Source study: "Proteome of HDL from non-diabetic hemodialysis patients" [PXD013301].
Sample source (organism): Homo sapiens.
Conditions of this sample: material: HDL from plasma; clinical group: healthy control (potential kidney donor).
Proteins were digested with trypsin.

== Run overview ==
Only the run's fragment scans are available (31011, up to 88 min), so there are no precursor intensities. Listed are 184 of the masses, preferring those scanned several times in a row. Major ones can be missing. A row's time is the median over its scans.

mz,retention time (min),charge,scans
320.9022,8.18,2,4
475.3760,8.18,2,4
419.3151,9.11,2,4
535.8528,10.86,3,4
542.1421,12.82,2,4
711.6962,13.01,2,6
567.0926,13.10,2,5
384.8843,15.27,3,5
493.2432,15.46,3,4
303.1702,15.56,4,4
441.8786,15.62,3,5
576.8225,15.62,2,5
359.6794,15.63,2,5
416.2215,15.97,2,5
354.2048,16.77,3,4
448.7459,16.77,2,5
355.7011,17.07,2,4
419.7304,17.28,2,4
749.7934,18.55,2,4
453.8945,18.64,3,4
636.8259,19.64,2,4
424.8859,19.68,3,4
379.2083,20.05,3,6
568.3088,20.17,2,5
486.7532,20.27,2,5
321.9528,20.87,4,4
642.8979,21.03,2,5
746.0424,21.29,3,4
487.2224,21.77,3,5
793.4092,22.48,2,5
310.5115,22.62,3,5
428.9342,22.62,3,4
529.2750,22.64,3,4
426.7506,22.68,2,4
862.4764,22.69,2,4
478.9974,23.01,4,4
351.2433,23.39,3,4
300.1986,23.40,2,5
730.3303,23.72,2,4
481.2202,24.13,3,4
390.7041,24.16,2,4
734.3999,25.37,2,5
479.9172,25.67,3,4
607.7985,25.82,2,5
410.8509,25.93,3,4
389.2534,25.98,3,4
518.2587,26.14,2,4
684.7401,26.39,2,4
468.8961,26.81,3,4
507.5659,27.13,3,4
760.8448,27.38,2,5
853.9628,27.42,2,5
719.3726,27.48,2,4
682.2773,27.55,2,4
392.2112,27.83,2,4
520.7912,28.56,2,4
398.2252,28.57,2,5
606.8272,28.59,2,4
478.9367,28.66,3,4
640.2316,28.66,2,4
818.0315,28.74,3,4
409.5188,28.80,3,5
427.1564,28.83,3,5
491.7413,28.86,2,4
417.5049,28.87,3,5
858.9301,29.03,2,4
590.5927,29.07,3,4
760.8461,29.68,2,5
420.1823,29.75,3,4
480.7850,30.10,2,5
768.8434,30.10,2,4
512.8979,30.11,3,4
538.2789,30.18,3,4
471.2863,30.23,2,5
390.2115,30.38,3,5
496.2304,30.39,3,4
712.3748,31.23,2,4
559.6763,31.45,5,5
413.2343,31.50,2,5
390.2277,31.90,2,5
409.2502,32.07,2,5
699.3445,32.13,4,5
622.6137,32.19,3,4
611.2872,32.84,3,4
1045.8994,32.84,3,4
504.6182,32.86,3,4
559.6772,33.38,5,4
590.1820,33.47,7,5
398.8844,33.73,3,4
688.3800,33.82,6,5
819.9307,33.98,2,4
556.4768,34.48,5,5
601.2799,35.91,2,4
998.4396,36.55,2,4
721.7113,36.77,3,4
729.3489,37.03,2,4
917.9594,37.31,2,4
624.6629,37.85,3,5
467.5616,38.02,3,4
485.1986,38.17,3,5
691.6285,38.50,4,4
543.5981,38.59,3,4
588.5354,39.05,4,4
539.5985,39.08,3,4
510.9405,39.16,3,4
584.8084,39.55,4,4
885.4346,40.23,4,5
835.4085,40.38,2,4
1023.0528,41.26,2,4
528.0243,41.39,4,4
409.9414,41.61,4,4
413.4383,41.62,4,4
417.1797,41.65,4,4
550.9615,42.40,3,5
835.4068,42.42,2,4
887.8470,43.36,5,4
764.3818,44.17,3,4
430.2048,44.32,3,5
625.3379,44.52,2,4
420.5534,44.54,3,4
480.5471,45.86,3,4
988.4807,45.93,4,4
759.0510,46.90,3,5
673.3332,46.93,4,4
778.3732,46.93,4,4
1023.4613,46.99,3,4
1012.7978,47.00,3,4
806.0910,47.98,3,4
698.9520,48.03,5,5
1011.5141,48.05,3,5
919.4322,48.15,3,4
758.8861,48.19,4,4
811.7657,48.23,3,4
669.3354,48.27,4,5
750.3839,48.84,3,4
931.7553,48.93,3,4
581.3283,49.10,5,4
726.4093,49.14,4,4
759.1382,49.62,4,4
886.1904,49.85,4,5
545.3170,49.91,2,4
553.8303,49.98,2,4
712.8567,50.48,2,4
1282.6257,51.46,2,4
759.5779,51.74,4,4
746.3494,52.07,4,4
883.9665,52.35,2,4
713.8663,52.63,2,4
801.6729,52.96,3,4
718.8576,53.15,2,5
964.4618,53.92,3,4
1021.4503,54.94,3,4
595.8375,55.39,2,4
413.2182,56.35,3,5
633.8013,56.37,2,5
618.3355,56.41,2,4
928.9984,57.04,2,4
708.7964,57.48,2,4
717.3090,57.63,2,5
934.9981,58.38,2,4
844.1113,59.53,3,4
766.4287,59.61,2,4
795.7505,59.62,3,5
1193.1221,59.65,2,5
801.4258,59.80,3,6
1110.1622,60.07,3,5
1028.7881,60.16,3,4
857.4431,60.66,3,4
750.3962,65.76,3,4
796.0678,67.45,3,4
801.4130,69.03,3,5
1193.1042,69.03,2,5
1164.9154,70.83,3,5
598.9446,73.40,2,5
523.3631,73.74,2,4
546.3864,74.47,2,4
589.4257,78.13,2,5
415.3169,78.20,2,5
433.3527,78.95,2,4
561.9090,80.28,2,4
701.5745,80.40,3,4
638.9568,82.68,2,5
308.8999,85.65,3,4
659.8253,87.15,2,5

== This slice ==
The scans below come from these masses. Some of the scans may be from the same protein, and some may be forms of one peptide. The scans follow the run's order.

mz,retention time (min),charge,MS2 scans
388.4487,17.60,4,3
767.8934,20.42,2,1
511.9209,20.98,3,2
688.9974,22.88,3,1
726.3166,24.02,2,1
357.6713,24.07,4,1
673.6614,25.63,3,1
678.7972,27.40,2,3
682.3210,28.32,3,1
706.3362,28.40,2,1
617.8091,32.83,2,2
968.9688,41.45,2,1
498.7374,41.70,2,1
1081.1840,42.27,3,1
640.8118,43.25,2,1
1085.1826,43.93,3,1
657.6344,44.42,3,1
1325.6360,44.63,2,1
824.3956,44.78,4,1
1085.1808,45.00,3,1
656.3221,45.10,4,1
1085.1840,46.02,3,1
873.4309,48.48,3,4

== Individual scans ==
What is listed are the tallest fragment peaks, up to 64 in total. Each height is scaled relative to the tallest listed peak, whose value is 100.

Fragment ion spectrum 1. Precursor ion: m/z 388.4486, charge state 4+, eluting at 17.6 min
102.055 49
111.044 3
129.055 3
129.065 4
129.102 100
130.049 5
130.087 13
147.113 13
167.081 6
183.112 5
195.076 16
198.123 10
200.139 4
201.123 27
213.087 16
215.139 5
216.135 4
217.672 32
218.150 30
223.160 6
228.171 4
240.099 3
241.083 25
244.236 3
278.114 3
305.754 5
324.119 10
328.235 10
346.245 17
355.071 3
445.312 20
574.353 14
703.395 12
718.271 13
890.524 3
Fragment assignments:
- imm E, 102.06
- y1-18, 129.10
- y1-17, 130.09
- y1, 147.11
- y2-18, 200.14
- y2-17, 201.12
- y2, 218.15
- y4^2, 223.16
- b2-18, 240.10
- b2-17, 241.08
- y3-18, 328.24
- y3, 346.25
- y4, 445.31
- y5, 574.35
- y6, 703.40
- b6-17, 718.27
Leading candidate: QEM(ox)SKDLEEVKAK
Posterior probability: 0.99

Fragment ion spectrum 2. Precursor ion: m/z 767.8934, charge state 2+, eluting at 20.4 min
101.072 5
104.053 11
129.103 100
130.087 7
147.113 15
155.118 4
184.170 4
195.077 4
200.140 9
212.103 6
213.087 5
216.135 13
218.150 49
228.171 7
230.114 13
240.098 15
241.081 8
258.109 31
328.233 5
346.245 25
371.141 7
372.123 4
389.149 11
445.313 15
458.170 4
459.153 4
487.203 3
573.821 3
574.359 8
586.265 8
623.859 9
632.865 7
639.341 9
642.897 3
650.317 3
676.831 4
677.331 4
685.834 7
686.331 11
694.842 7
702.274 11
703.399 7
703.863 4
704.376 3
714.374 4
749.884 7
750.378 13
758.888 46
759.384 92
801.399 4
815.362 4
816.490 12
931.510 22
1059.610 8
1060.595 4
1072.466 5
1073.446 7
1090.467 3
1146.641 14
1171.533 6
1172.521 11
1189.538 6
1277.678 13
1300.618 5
Relative to scan 1, this peptide measures about 15.99 Da lighter. Shared peaks include that scan's y1, y2, y3, y4, y5 and y6.
Fragment assignments:
- a1, 101.07
- imm M, 104.05
- y1-18, 129.10
- y1-17, 130.09
- y1, 147.11
- y2-18, 200.14
- SK internal, 216.14
- y2, 218.15
- VK internal, 228.17
- a2, 230.11
- b2-18, 240.10
- b2-17, 241.08
- b2, 258.11
- y3-18, 328.23
- y3, 346.25
- b3-18, 371.14
- b3-17, 372.12
- b3, 389.15
- y4, 445.31
- b4-18, 458.17
- b4-17, 459.15
- DLEE internal, 487.20
- y10^2, 573.82
- y5, 574.36
- b5-18, 586.27
- y11^2, 639.34
- b11-18^2, 650.32
- b12-18^2, 685.83
- b12-17^2, 686.33
- b12^2, 694.84
- b6-17, 702.27
- y6, 703.40
- y12^2, 703.86
- precursor-18^2, 758.89
- precursor-17^2, 759.38
- b7-17, 815.36
- y7, 816.49
- y8, 931.51
- y9, 1059.61
- b9-18, 1072.47
- b9-17, 1073.45
- b9, 1090.47
- y10, 1146.64
- b10-18, 1171.53
- b10-17, 1172.52
- b10, 1189.54
- y11, 1277.68
- b11-17, 1300.62
Leading candidate: QEMSKDLEEVKAK
Posterior probability: 0.99

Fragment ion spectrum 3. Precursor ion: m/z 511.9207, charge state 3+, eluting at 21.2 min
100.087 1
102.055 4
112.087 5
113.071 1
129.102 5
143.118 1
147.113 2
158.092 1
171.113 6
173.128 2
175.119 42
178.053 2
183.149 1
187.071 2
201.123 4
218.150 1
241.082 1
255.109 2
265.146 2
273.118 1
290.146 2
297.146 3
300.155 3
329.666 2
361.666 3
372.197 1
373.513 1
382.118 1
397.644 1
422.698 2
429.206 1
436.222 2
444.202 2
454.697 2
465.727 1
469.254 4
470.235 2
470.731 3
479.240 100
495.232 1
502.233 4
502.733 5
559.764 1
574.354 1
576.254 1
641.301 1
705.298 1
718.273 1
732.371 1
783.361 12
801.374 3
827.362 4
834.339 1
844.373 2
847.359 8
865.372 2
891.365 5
Compared with scan 1, the neutral mass is about 17.03 Da lighter. Recurring here: scan 1's y1, y2 and y5.
Fragment assignments:
- imm E, 102.06
- y1-18, 129.10
- y1, 147.11
- y2-17, 201.12
- y2, 218.15
- b2, 241.08
- y5, 574.35
- b6, 718.27
Leading candidate: (pyro)-QEM(ox)SKDLEEVKAK
Posterior probability: 0.90

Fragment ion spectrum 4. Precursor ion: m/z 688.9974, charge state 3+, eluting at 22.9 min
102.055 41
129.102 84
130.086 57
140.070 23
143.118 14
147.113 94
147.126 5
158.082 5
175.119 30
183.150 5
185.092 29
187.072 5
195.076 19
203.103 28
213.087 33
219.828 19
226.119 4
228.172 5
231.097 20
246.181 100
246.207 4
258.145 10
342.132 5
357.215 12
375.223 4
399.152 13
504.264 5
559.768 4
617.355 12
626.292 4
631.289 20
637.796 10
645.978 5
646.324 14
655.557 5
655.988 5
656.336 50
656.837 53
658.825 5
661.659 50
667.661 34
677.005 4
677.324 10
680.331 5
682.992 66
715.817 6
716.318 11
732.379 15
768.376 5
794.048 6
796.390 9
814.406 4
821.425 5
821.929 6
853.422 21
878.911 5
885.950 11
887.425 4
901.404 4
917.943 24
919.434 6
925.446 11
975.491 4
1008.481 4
Fragment assignments:
- a1, 102.06
- y1-18, 129.10
- y1-17, 130.09
- y1, 147.11
- EG internal, 187.07
- a2, 203.10
- b2-18, 213.09
- y2-18, 228.17
- b2, 231.10
- y2, 246.18
- b3-18, 342.13
- y3-18, 357.22
- y3, 375.22
- b4-18, 399.15
- y4, 504.26
- y5, 617.36
- y10^2, 626.29
- y16^3, 645.98
- precursor-64^3, 667.66
- precursor-18^3, 682.99
- b12-18^2, 715.82
- y6, 732.38
- y12^2, 768.38
- b7-18, 796.39
- b7, 814.41
- y14-64^2, 821.43
- y14-64^2+i, 821.93
- y14^2, 853.42
- y15-64^2, 885.95
- b15-18^2, 901.40
- y15^2, 917.94
- b8-18, 925.45
- y8, 975.49
Leading candidate: ETEGLRQEM(ox)S(fo)KDLEEVK
Posterior probability: 0.70
Also possible: ETEGLRQEM(ox)SK(fo)DLEEVK (0.20)
These differ only in where the modification sits.

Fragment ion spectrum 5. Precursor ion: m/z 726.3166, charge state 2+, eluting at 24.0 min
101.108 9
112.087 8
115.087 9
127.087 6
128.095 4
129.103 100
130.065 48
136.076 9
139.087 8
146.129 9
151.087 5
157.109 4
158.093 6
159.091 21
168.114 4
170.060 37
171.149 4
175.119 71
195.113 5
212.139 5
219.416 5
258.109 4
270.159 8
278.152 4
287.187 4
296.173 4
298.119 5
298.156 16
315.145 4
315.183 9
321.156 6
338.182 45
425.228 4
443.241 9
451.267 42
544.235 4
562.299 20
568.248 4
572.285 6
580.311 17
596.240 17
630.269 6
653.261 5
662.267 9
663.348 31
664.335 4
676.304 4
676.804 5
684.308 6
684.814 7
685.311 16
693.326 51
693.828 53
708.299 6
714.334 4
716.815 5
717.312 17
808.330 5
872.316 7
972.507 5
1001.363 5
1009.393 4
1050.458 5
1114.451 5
Fragment assignments:
- a1, 101.11
- imm R-17, 112.09
- imm Y, 136.08
- y1-18, 157.11
- y1-17, 158.09
- imm W, 159.09
- y1, 175.12
- a2, 287.19
- b2-17, 298.16
- WQ internal, 315.15
- b2, 315.18
- y2-17, 321.16
- y2, 338.18
- b3-18, 425.23
- b3, 443.24
- y3, 451.27
- y4-18, 562.30
- a4, 568.25
- y4, 580.31
- b4, 596.24
- y9-64^2, 630.27
- y9-18^2, 653.26
- y9^2, 662.27
- y5-64, 663.35
- precursor-18^2, 717.31
- b6, 872.32
- b7, 1001.36
- y7, 1009.39
- b8, 1114.45
Leading candidate: KWQEEM(ox)ELYR with an aluminium ion in place of three protons (+23.958 Da); the site is not settled
Posterior probability: 0.90

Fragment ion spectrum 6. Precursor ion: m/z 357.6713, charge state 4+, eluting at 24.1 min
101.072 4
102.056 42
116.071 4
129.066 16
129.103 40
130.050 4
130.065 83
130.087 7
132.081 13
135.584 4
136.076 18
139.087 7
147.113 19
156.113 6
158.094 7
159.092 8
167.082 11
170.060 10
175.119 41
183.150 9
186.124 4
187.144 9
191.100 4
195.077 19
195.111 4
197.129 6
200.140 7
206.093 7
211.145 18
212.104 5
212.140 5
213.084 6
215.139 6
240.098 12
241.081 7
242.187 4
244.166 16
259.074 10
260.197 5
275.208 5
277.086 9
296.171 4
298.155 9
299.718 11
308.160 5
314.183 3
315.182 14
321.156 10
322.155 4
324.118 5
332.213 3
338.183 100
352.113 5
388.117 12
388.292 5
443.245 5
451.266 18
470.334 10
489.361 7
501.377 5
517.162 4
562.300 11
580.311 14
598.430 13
Against scan 5, this peptide measures about 23.96 Da lighter. Recurring here: that scan's b2, b3, y1, y2, y3 and y4.
Fragment assignments:
- imm Q, 101.07
- imm E, 102.06
- imm Y, 136.08
- b2^2, 158.09
- imm W, 159.09
- y1, 175.12
- b2-17, 298.16
- b2, 315.18
- y2-17, 321.16
- y2, 338.18
- b3, 443.25
- y3, 451.27
- y4-18, 562.30
- y4, 580.31
Leading candidate: KWQEEM(ox)ELYR
Posterior probability: 0.99

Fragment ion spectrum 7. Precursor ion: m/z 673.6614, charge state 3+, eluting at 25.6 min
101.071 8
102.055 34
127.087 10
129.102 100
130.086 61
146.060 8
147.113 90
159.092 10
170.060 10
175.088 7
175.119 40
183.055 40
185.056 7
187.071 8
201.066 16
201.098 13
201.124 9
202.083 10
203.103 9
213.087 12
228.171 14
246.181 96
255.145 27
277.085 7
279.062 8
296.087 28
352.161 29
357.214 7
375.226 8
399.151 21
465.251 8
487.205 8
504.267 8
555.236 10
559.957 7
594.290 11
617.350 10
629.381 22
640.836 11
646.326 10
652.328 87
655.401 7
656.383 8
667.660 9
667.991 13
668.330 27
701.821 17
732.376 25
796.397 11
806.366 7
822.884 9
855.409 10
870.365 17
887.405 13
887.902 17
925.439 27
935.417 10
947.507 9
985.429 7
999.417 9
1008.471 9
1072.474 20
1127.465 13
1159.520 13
Fragment assignments:
- imm Q, 101.07
- a1, 102.06
- y1-18, 129.10
- y1-17, 130.09
- y1, 147.11
- EG internal, 187.07
- a2, 203.10
- b2-18, 213.09
- y2-18, 228.17
- y2, 246.18
- y3-18, 357.21
- y3, 375.23
- b4-18, 399.15
- y8-18^2, 465.25
- DLEE internal, 487.21
- y4, 504.27
- y10-18^2, 594.29
- y5, 617.35
- precursor-64^3, 652.33
- precursor-18^3, 667.66
- precursor-17^3, 667.99
- b6-18, 668.33
- b12^2, 701.82
- y6, 732.38
- b7-18, 796.40
- b14^2, 822.88
- b15^2, 887.41
- b15^2+i, 887.90
- b8, 925.44
- y8, 947.51
- b9-64, 1008.47
- b9, 1072.47
Leading candidate: ETEGLRQE(-h2o)M(ox)SKDLEEVK
Posterior probability: 0.30
Also possible: ET(-h2o)EGLRQEM(ox)SKDLEEVK (0.20); ETE(-h2o)GLRQEM(ox)SKDLEEVK (0.15); E(-h2o)TEGLRQEM(ox)SKDLEEVK (0.15)
These differ only in where the modification sits.

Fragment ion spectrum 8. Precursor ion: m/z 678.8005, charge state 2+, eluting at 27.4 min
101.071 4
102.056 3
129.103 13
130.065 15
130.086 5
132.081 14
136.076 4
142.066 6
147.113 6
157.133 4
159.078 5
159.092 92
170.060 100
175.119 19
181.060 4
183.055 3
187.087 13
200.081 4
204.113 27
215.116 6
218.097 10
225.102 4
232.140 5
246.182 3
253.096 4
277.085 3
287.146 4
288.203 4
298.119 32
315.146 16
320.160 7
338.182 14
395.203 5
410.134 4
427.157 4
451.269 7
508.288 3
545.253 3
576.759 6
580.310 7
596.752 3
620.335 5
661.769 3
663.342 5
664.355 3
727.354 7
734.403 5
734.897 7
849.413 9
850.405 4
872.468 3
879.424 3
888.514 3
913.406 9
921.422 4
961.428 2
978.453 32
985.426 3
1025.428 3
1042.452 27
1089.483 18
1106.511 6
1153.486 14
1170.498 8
Compared with scan 6, the neutral mass is about 71.07 Da lighter. Recurring here: scan 6's y1, y2, y3 and y4.
Fragment assignments:
- imm Q, 101.07
- imm E, 102.06
- imm Y, 136.08
- imm W, 159.09
- y1, 175.12
- M(ox)E internal, 277.09
- a2, 287.15
- b2-17, 298.12
- b2, 315.15
- y2, 338.18
- b3-17, 427.16
- y3, 451.27
- y8-18^2, 576.76
- y4, 580.31
- y5, 727.35
- y6-64, 849.41
- y6, 913.41
- y7-64, 978.45
- y7-17, 1025.43
- y7, 1042.45
- y8-64, 1106.51
- y8-17, 1153.49
- y8, 1170.50
Leading candidate: WQEE(cam)M(ox)ELYR
Posterior probability: 0.75

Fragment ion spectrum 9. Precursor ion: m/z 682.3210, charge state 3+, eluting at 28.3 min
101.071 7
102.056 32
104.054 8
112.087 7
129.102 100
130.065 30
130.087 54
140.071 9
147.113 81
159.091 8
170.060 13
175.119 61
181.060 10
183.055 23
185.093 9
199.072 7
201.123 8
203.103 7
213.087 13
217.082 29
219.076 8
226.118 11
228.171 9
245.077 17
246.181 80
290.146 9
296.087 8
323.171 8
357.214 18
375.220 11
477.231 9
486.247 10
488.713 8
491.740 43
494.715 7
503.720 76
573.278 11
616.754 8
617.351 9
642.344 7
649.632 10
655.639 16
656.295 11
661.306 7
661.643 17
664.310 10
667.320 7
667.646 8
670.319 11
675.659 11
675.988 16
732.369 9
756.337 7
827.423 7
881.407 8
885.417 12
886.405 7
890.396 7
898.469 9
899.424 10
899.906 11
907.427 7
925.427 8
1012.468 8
Fragment assignments:
- imm Q, 101.07
- a1, 102.06
- imm M, 104.05
- imm R-17, 112.09
- y1-18, 129.10
- y1-17, 130.09
- y1, 147.11
- a2, 203.10
- b2-18, 213.09
- y2-18, 228.17
- y2, 246.18
- y3-18, 357.21
- y3, 375.22
- y8-18^2, 477.23
- y6, 756.34
- y15-17^2, 899.42
- b8-18, 925.43
Leading candidate: ETEGLRQEMSKDLEEVK with an aluminium ion in place of three protons (+23.958 Da) (unlocalised)
Posterior probability: 0.40

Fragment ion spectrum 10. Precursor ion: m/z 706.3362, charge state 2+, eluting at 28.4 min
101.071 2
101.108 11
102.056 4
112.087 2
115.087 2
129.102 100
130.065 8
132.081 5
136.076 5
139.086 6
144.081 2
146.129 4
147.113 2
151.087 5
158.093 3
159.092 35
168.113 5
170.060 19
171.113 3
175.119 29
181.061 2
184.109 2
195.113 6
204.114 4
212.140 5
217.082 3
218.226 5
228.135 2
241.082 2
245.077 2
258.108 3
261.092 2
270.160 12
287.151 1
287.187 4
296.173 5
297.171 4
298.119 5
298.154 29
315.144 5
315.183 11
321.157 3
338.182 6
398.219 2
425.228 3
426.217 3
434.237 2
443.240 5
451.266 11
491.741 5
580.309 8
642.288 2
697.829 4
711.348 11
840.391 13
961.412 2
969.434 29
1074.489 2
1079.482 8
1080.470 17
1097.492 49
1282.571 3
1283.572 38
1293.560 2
Against scan 6, the neutral mass is about 16.00 Da lighter. Shared peaks include that scan's b2, b3, y1, y2, y3 and y4.
Fragment assignments:
- imm Q, 101.07
- a1, 101.11
- imm E, 102.06
- imm R-17, 112.09
- imm Y, 136.08
- y1-17, 158.09
- imm W, 159.09
- y1, 175.12
- QE internal, 258.11
- EM internal, 261.09
- WQ-28 internal, 287.15
- a2, 287.19
- b2-18, 297.17
- b2-17, 298.15
- WQ internal, 315.14
- b2, 315.18
- y2-17, 321.16
- y2, 338.18
- b3-18, 425.23
- b3-17, 426.22
- y3-17, 434.24
- b3, 443.24
- y3, 451.27
- y4, 580.31
- y9^2, 642.29
- precursor-17^2, 697.83
- y5, 711.35
- y6, 840.39
- b7, 961.41
- y7, 969.43
- b8, 1074.49
- y8-18, 1079.48
- y8-17, 1080.47
- y8, 1097.49
- y9, 1283.57
Leading candidate: KWQEEMELYR
Posterior probability: 0.99

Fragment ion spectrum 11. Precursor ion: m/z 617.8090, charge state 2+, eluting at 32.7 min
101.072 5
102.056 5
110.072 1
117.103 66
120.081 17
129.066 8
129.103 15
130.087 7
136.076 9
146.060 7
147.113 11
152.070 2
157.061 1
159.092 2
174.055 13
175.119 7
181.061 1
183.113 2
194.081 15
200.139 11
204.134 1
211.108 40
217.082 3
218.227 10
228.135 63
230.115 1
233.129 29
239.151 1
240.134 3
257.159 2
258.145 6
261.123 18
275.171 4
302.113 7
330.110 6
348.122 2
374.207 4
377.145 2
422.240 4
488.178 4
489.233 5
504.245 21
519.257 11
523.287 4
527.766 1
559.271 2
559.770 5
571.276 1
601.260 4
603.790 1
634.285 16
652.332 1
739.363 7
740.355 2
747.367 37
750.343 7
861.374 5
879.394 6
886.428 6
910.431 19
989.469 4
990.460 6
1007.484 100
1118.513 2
Fragment assignments:
- imm Q, 101.07
- imm F, 120.08
- y1-18, 129.10
- y1-17, 130.09
- imm Y, 136.08
- y1, 147.11
- a2, 200.14
- b2-17, 211.11
- b2, 228.14
- PY-28 internal, 233.13
- y2-18, 257.16
- y2-17, 258.15
- PY internal, 261.12
- y2, 275.17
- PYL internal, 374.21
- y3, 422.24
- DD(-h2o)FQ internal, 488.18
- PYLD internal, 489.23
- y8^2, 504.25
- y4, 519.26
- y9-18^2, 559.27
- y5, 634.29
- y6, 747.37
- y7, 910.43
- y8-18, 989.47
- y8-17, 990.46
- y8, 1007.48
- y9-17, 1118.51
Leading candidate: VQPYLDD(-h2o)FQK
Posterior probability: 0.85
Also possible: VQPYLD(-h2o)DFQK (0.05)
These differ only in where the modification sits.

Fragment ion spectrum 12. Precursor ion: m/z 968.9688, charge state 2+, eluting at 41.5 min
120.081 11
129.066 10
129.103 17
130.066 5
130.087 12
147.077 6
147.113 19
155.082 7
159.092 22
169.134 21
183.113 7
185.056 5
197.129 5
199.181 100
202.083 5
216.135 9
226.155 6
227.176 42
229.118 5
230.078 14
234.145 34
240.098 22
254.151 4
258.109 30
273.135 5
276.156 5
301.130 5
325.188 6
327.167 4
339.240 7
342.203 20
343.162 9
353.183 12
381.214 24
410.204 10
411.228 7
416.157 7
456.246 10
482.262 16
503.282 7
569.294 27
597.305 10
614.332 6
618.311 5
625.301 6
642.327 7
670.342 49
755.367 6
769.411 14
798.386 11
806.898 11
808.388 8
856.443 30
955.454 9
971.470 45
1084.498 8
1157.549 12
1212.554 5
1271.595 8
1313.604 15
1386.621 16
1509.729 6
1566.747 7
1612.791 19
Fragment assignments:
- imm F, 120.08
- y1-18, 129.10
- y1-17, 130.09
- y1, 147.11
- imm W, 159.09
- b2-18, 240.10
- GPV internal, 254.15
- b2, 258.11
- y2, 276.16
- DNL internal, 343.16
- b3-18, 353.18
- b4-18, 410.20
- y4, 503.28
- y5, 618.31
- y12^2, 755.37
- y6, 808.39
- y7, 955.45
- y8, 1084.50
- y9, 1212.55
- y10, 1313.60
- y12, 1509.73
- y13, 1566.75
Leading candidate: EQLGPVTQEFW(kyn)DNLEK
Posterior probability: 0.90

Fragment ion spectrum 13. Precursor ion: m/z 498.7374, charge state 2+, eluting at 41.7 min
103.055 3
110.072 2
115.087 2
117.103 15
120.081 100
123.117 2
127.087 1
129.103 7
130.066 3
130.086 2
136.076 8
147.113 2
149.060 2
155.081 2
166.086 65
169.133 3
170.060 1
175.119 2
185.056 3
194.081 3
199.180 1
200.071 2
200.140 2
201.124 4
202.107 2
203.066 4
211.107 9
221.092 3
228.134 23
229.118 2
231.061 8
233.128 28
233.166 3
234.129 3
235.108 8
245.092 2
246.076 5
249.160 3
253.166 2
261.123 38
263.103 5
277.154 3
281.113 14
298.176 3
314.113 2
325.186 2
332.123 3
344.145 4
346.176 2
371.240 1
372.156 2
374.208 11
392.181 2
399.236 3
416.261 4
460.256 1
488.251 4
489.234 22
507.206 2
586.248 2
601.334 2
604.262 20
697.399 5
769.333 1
Fragment assignments:
- imm F, 120.08
- imm Y, 136.08
- y1, 166.09
- a2, 200.14
- LD-28 internal, 201.12
- DD-28 internal, 203.07
- b2-17, 211.11
- b2, 228.13
- LD internal, 229.12
- DD internal, 231.06
- PY-28 internal, 233.13
- PY-28 internal+i, 234.13
- YL-28 internal, 249.16
- PY internal, 261.12
- y2-18, 263.10
- YL internal, 277.15
- y2, 281.11
- b3, 325.19
- LDD internal, 344.15
- PYL internal, 374.21
- YLD internal, 392.18
- a4, 460.26
- b4, 488.25
- PYLD internal, 489.23
- YLDD internal, 507.21
- b5, 601.33
- PYLDD internal, 604.26
Leading candidate: VQPYLDDF
Posterior probability: 0.99

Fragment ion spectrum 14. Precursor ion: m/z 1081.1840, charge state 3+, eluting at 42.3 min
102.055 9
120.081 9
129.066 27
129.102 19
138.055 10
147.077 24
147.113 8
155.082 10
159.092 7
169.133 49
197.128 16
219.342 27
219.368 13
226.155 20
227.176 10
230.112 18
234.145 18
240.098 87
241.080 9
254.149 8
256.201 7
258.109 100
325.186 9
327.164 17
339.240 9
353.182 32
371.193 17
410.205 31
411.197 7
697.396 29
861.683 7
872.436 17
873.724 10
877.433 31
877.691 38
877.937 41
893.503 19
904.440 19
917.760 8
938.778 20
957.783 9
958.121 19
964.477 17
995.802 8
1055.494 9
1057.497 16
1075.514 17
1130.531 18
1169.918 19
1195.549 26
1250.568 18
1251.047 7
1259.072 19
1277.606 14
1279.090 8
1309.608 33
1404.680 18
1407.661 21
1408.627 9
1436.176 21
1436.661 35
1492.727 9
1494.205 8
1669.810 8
Fragment assignments:
- a1, 102.06
- imm F, 120.08
- y1-18, 129.10
- y1, 147.11
- GP internal, 155.08
- imm W, 159.09
- PV-28 internal, 169.13
- PV internal, 197.13
- a2, 230.11
- y2, 234.15
- b2-18, 240.10
- b2-17, 241.08
- GPV internal, 254.15
- b2, 258.11
- b3-18, 353.18
- b3, 371.19
- b4-18, 410.21
- y15^2, 904.44
- y24^3, 957.78
- y24^3+i, 958.12
- y8, 964.48
- precursor-17^3, 1075.51
- y18^2, 1130.53
- y20-17^2, 1250.57
- y20^2, 1259.07
- y21-64^2, 1277.61
- y21^2, 1309.61
- y23^2, 1407.66
- y24^2, 1436.18
- y25^2, 1492.73
Leading candidate: EQLGPVTQEFW(kyn)DNLEKETEGLRQEM(ox)SK
Posterior probability: 0.35

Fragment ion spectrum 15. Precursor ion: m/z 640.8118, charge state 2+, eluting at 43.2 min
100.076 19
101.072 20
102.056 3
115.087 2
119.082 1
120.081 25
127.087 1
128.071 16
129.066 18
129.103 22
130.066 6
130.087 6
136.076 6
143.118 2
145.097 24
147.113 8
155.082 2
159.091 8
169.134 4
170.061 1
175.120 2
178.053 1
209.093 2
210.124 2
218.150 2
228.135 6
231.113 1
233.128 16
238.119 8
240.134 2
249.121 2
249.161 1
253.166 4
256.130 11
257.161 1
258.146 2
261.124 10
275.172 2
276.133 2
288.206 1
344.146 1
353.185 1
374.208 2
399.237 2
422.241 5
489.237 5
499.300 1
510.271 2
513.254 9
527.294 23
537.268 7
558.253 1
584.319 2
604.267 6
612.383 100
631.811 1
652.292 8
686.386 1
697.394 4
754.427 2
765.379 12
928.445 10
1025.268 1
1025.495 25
Relative to scan 11, the neutral mass is about 46.01 Da heavier. Recurring here: scan 11's y1, y2 and y3.
Fragment assignments:
- a1, 100.08
- imm Q, 101.07
- imm F, 120.08
- b1, 128.07
- y1-18, 129.10
- y1-17, 130.09
- imm Y, 136.08
- y1, 147.11
- a2, 228.14
- b2-18, 238.12
- b2, 256.13
- y2-18, 257.16
- y2-17, 258.15
- y2, 275.17
- LDD internal, 344.15
- b3, 353.19
- PYL internal, 374.21
- y3, 422.24
- PYLD internal, 489.24
- y8^2, 513.25
- y4, 537.27
- PYLDD internal, 604.27
- precursor-18^2, 631.81
- y5, 652.29
- y6, 765.38
- y7, 928.45
- y8, 1025.50
Leading candidate: (fo)-VQPYLDDFQK
Posterior probability: 0.90

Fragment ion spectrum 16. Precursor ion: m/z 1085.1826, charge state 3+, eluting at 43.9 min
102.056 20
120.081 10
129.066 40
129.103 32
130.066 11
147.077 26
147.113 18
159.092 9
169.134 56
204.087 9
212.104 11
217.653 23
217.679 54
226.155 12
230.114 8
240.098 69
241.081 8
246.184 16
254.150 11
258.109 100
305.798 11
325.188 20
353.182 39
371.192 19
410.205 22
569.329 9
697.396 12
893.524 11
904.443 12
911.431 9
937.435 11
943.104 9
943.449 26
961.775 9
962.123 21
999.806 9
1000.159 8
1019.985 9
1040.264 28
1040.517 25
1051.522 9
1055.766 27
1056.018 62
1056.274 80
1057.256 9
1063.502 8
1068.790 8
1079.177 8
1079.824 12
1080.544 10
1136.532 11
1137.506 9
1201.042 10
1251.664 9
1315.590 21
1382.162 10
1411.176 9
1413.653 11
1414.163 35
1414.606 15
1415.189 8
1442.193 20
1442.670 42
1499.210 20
Fragment assignments:
- a1, 102.06
- imm F, 120.08
- y1-18, 129.10
- y1, 147.11
- imm W, 159.09
- a2, 230.11
- b2-18, 240.10
- b2-17, 241.08
- GPV internal, 254.15
- b2, 258.11
- b3-18, 353.18
- b3, 371.19
- b4-18, 410.21
- y15^2, 904.44
- precursor-18^3, 1079.18
- y18^2, 1136.53
- y19^2, 1201.04
- y21^2, 1315.59
- y23^2, 1413.65
- y23^2+i, 1414.16
- y24^2, 1442.19
Leading candidate: EQLGPVTQEFW(ox)DNLEKETEGLRQEM(ox)SK
Posterior probability: 0.35

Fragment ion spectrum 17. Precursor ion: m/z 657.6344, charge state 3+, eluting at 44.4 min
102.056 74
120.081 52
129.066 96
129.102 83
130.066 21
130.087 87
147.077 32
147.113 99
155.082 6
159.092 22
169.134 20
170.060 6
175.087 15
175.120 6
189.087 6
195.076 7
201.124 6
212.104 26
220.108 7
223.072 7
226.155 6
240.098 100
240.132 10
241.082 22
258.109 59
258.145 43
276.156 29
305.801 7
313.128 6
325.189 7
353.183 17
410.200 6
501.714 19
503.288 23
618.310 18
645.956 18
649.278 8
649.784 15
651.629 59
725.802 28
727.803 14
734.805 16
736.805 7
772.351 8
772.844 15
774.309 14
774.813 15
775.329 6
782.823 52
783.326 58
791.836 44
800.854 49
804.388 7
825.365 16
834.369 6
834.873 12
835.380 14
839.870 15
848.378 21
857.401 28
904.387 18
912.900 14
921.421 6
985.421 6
Relative to scan 12, the neutral mass is about 33.96 Da heavier. Recurring here: that scan's b2, y1, y2, y4 and y5. Shifted by that mass, divided by the ion's charge: scan 12's y12^2 to 772.35.
Fragment assignments:
- a1, 102.06
- imm F, 120.08
- y1-18, 129.10
- y2-17^2, 130.07
- y1-17, 130.09
- y1, 147.11
- GP internal, 155.08
- imm W, 159.09
- VT internal, 201.12
- b2-18, 240.10
- b2-17, 241.08
- b2, 258.11
- y2-18, 258.15
- y2, 276.16
- b3-18, 353.18
- b4-18, 410.20
- y4, 503.29
- y5, 618.31
- precursor-18^3, 651.63
- y12^2, 772.35
- y13^2, 800.85
- y6, 804.39
- y14^2, 857.40
- y15^2, 921.42
Leading candidate: EQLGPVTQEFWDNLEK + a potassium ion in place of a proton (+37.956 Da) (site open)
Posterior probability: 0.90

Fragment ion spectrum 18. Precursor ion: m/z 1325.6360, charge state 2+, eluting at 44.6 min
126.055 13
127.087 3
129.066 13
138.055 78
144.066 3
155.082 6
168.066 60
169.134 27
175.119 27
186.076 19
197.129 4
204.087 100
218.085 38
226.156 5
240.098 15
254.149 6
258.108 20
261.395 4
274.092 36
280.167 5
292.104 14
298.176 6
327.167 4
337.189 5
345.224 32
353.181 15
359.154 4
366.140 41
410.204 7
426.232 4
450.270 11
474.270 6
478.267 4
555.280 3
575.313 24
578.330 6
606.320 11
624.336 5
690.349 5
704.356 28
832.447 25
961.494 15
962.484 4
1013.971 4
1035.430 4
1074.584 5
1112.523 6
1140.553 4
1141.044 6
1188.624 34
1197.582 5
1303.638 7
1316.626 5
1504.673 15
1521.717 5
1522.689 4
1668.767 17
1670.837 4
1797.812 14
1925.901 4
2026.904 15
Relative to scan 12, the neutral mass is about 713.33 Da heavier. Recurring here: that scan's b2. Moved by the same mass: scan 12's y6 to 1521.72 (y12 here), y7 to 1668.77 (y13 here), y8 to 1797.81 (y14 here), y9 to 1925.90 (y15 here), y10 to 2026.90 (y16 here).
Fragment assignments:
- y1, 175.12
- b2-18, 240.10
- GPV internal, 254.15
- b2, 258.11
- PVT-18 internal, 280.17
- PVT internal, 298.18
- y3, 345.22
- b3-18, 353.18
- TQE internal, 359.15
- b4-18, 410.20
- PVTQ internal, 426.23
- y4, 474.27
- PVTQE internal, 555.28
- y5, 575.31
- b6-18, 606.32
- b6, 624.34
- y6, 704.36
- y7, 832.45
- y8, 961.49
- y16^2, 1013.97
- y9, 1074.58
- b10-17, 1112.52
- y19^2, 1140.55
- y10, 1188.62
- y11, 1303.64
- precursor-18^2, 1316.63
- y12-17, 1504.67
- y12, 1521.72
- y13, 1668.77
- y14, 1797.81
- y15, 1925.90
- y16, 2026.90
Leading candidate: EQLGPVTQEFW(diox)DNLEKETEGLR
Posterior probability: 0.90

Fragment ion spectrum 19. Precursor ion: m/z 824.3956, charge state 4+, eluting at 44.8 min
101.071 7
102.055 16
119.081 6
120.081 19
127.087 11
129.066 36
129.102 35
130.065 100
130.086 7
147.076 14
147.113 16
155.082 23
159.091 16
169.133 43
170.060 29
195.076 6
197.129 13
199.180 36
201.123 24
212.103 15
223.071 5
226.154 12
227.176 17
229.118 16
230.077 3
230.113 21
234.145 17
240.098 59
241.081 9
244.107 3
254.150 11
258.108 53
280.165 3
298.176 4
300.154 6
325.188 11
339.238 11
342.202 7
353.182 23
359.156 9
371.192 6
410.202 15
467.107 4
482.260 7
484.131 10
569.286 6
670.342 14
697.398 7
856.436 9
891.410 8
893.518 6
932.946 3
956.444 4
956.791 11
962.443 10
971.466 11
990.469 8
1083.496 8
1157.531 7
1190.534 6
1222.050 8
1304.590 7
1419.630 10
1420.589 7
Fragment assignments:
- imm Q, 101.07
- a1, 102.06
- imm F, 120.08
- y1-18, 129.10
- y1-17, 130.09
- y1, 147.11
- imm W, 159.09
- a2, 230.11
- y2, 234.15
- b2-18, 240.10
- b2-17, 241.08
- GPV internal, 254.15
- b2, 258.11
- PVT-18 internal, 280.17
- PVT internal, 298.18
- EGL internal, 300.15
- b3-18, 353.18
- TQE internal, 359.16
- b3, 371.19
- b4-18, 410.20
- y16^2, 990.47
- b19-17^2, 1157.53
Leading candidate: EQLGPVTQEFWDNLEK(cam)ETEGLRQEM(ox)SK
Posterior probability: 0.10
Also possible: EQLGPVTQEFWDNLEKETEGLRQE(cam)M(ox)SK (0.05); EQLGPVTQEFWDNLEKETE(cam)GLRQEM(ox)SK (0.05); EQLGPVTQEFWDNLEKE(cam)TEGLRQEM(ox)SK (0.05)
These differ only in where the modification sits.

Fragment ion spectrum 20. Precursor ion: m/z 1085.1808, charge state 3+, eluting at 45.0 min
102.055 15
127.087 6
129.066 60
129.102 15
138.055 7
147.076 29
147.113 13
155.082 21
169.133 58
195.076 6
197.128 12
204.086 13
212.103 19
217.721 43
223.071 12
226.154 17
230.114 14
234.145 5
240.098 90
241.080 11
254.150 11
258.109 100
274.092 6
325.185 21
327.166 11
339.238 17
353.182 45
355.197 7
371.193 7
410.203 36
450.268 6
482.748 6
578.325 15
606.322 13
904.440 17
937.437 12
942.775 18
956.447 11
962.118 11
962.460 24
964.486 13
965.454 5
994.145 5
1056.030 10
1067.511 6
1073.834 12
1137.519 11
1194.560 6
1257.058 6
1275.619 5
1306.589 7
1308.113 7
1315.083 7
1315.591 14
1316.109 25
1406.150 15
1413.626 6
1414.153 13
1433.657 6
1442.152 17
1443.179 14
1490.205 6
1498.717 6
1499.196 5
Fragment assignments:
- a1, 102.06
- GP-28 internal, 127.09
- y1-18, 129.10
- y1, 147.11
- GP internal, 155.08
- PV-28 internal, 169.13
- PV internal, 197.13
- a2, 230.11
- y2, 234.15
- b2-18, 240.10
- b2-17, 241.08
- GPV internal, 254.15
- b2, 258.11
- b3-18, 353.18
- GPVT internal, 355.20
- b3, 371.19
- b4-18, 410.20
- y8^2, 482.75
- b6-18, 606.32
- y15^2, 904.44
- y8, 964.49
- b9-17, 965.45
- y10, 1194.56
- y11-17, 1306.59
- y21^2, 1315.59
- y24-17^2, 1433.66
- y25-17^2, 1490.21
- y25^2, 1498.72
Leading candidate: EQLGPVTQEFW(ox)DNLEKETEGLRQEM(ox)SK
Posterior probability: 0.35

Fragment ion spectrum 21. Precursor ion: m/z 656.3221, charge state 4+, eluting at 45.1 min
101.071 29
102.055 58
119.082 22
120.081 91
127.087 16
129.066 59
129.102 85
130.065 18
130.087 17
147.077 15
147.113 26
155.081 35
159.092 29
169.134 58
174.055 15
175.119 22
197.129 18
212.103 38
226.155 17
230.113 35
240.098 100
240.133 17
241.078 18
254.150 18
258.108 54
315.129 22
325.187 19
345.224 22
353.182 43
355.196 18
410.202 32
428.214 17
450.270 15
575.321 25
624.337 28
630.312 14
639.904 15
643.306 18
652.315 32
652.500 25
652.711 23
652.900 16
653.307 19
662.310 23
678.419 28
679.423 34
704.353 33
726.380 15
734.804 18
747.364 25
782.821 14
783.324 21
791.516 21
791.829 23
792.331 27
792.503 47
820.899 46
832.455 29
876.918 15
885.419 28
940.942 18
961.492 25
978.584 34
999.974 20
Compared with scan 12, this peptide measures about 685.34 Da heavier. The peaks in common include scan 12's b2. Moved by the same mass: that scan's y1 to 832.46 (y7 here), y2 to 961.49 (y8 here).
Fragment assignments:
- imm Q, 101.07
- a1, 102.06
- imm F, 120.08
- GP-28 internal, 127.09
- GP internal, 155.08
- imm W, 159.09
- PV-28 internal, 169.13
- y1, 175.12
- PV internal, 197.13
- a2, 230.11
- b2-18, 240.10
- b2-17, 241.08
- GPV internal, 254.15
- b2, 258.11
- y3, 345.22
- b3-18, 353.18
- GPVT internal, 355.20
- b4-18, 410.20
- b4, 428.21
- y5, 575.32
- b6, 624.34
- y6, 704.35
- y12^2, 747.36
- y13^2, 820.90
- y7, 832.46
- y14^2, 885.42
- y15-17^2, 940.94
- y8, 961.49
- y16^2, 999.97
Leading candidate: EQLGPVTQEFW(kyn)DNLEKETEGLR
Posterior probability: 0.85

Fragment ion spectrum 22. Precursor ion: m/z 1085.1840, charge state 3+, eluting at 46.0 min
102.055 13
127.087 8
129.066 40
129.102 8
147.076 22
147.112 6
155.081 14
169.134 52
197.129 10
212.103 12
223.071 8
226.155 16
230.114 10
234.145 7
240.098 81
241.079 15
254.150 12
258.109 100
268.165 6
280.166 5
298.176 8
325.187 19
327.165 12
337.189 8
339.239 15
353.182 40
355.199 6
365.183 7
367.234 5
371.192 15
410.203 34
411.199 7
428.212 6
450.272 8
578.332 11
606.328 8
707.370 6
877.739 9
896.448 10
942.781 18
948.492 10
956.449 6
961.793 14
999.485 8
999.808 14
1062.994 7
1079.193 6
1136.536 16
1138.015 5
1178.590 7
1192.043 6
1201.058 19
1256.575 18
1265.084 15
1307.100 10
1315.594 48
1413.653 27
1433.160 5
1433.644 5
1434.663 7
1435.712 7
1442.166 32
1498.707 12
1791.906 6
Compared with scan 18, the neutral mass is about 603.27 Da heavier. Recurring here: that scan's b2. Shifted by that mass, divided by the ion's charge: that scan's y3 to 948.49 (y8 here), y5 to 1178.59 (y10 here), y7 to 1435.71 (y12 here), y10 to 1791.91 (y15 here), y16^2 to 1315.59 (y21^2 here).
Fragment assignments:
- a1, 102.06
- GP-28 internal, 127.09
- y1-18, 129.10
- y1, 147.11
- GP internal, 155.08
- PV-28 internal, 169.13
- PV internal, 197.13
- a2, 230.11
- y2, 234.15
- b2-18, 240.10
- b2-17, 241.08
- GPV internal, 254.15
- b2, 258.11
- LGP internal, 268.17
- PVT-18 internal, 280.17
- PVT internal, 298.18
- b3-18, 353.18
- GPVT internal, 355.20
- y3, 365.18
- LGPV internal, 367.23
- b3, 371.19
- b4-18, 410.20
- b4, 428.21
- b6-18, 606.33
- b7-18, 707.37
- y15^2, 896.45
- y8, 948.49
- y25^3, 999.49
- y17^2, 1062.99
- precursor-18^3, 1079.19
- y18^2, 1136.54
- y10, 1178.59
- y19-18^2, 1192.04
- y19^2, 1201.06
- y20-17^2, 1256.58
- y20^2, 1265.08
- y21-17^2, 1307.10
- y21^2, 1315.59
- y23^2, 1413.65
- y24-18^2, 1433.16
- y24-17^2, 1433.64
- y12, 1435.71
- y24^2, 1442.17
- y25^2, 1498.71
- y15, 1791.91
Leading candidate: EQLGPVTQEFW(diox)DNLEKETEGLRQEMSK
Posterior probability: 0.85

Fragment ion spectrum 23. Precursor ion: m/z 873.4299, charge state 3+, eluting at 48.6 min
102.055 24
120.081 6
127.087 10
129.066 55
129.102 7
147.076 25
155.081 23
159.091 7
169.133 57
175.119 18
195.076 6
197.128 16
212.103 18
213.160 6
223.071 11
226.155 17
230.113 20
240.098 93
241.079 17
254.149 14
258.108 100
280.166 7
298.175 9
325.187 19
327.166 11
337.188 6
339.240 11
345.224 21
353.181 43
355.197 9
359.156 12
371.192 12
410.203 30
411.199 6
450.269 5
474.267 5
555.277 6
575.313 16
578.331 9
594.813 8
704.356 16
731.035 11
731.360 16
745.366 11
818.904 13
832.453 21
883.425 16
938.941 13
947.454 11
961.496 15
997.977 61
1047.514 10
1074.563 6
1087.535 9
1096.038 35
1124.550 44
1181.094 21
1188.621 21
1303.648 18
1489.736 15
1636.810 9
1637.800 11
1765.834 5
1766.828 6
Relative to scan 21, the neutral mass is about 3.99 Da lighter. Shared peaks include that scan's b2, y1, y3, y5, y6, y7 and y8. Moved by the same mass, divided by the ion's charge: scan 21's y12^2 to 745.37, y13^2 to 818.90, y14^2 to 883.43, y16^2 to 997.98.
Fragment assignments:
- a1, 102.06
- imm F, 120.08
- GP-28 internal, 127.09
- GP internal, 155.08
- imm W, 159.09
- PV-28 internal, 169.13
- y1, 175.12
- PV internal, 197.13
- a2, 230.11
- b2-18, 240.10
- b2-17, 241.08
- GPV internal, 254.15
- b2, 258.11
- PVT-18 internal, 280.17
- PVT internal, 298.18
- y3, 345.22
- b3-18, 353.18
- GPVT internal, 355.20
- TQE internal, 359.16
- b3, 371.19
- b4-18, 410.20
- y4, 474.27
- PVTQE internal, 555.28
- y5, 575.31
- y10^2, 594.81
- y6, 704.36
- y12^2, 745.37
- y13^2, 818.90
- y7, 832.45
- y14^2, 883.43
- y15-17^2, 938.94
- y15^2, 947.45
- y8, 961.50
- y16^2, 997.98
- y17^2, 1047.51
- y18-17^2, 1087.54
- y18^2, 1096.04
- y19^2, 1124.55
- y20^2, 1181.09
- y10, 1188.62
- y11, 1303.65
- y12, 1489.74
- y13, 1636.81
- y13+i, 1637.80
- y14, 1765.83
- y14+i, 1766.83
Leading candidate: EQLGPVTQEFWDNLEKETEGLR
Posterior probability: 0.99

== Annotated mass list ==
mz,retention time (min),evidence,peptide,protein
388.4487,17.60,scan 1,QEM(ox)SKDLEEVKAK,APOA1
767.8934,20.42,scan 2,QEMSKDLEEVKAK,APOA1
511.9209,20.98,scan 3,(pyro)-QEM(ox)SKDLEEVKAK,APOA1
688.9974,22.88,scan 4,ETEGLRQEM(ox)S(fo)KDLEEVK (site uncertain),APOA1
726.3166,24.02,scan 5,"KWQEEM(ox)ELYR, carrying an aluminium ion in place of three protons (+23.958 Da) at an undetermined site",APOA1
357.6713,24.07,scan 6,KWQEEM(ox)ELYR,APOA1
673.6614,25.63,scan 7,ETEGLRQE(-h2o)M(ox)SKDLEEVK (site uncertain),APOA1
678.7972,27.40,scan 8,WQEE(cam)M(ox)ELYR (uncertain),"APOA1, if the peptide is right"
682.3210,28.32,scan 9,ETEGLRQEMSKDLEEVK with an aluminium ion in place of three protons (+23.958 Da); the site is not settled (only a guess),"APOA1, if the peptide is right"
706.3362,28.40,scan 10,KWQEEMELYR,APOA1
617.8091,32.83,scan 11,VQPYLDD(-h2o)FQK (site uncertain),APOA1
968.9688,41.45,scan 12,EQLGPVTQEFW(kyn)DNLEK,APOA1
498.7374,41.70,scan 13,VQPYLDDF,APOA1
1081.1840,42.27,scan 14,EQLGPVTQEFW(kyn)DNLEKETEGLRQEM(ox)SK (only a guess),"APOA1, if the peptide is right"
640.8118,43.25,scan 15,(fo)-VQPYLDDFQK,APOA1
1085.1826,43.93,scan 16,EQLGPVTQEFW(ox)DNLEKETEGLRQEM(ox)SK (only a guess),"APOA1, if the peptide is right"
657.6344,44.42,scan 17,EQLGPVTQEFWDNLEK with a potassium ion in place of a proton (+37.956 Da) (unlocalised),APOA1
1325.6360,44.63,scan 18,EQLGPVTQEFW(diox)DNLEKETEGLR,APOA1
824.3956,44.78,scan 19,EQLGPVTQEFWDNLEK(cam)ETEGLRQEM(ox)SK (only a guess),"APOA1, if the peptide is right"
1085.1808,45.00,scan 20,EQLGPVTQEFW(ox)DNLEKETEGLRQEM(ox)SK (only a guess),"APOA1, if the peptide is right"
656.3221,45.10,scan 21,EQLGPVTQEFW(kyn)DNLEKETEGLR,APOA1
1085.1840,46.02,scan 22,EQLGPVTQEFW(diox)DNLEKETEGLRQEMSK,APOA1
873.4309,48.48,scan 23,EQLGPVTQEFWDNLEKETEGLR,APOA1

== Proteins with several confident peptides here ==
- Scans 1, 2, 3, 4, 5, 6, 7, 10, 11, 12, 13, 15, 17, 18, 21, 22 and 23: 8 peptides of Apolipoprotein A-I (APOA1, P02647). These scans cover residues 86-140 of its 267 residues. Scans 8, 9, 14, 16, 19 and 20 may belong here too.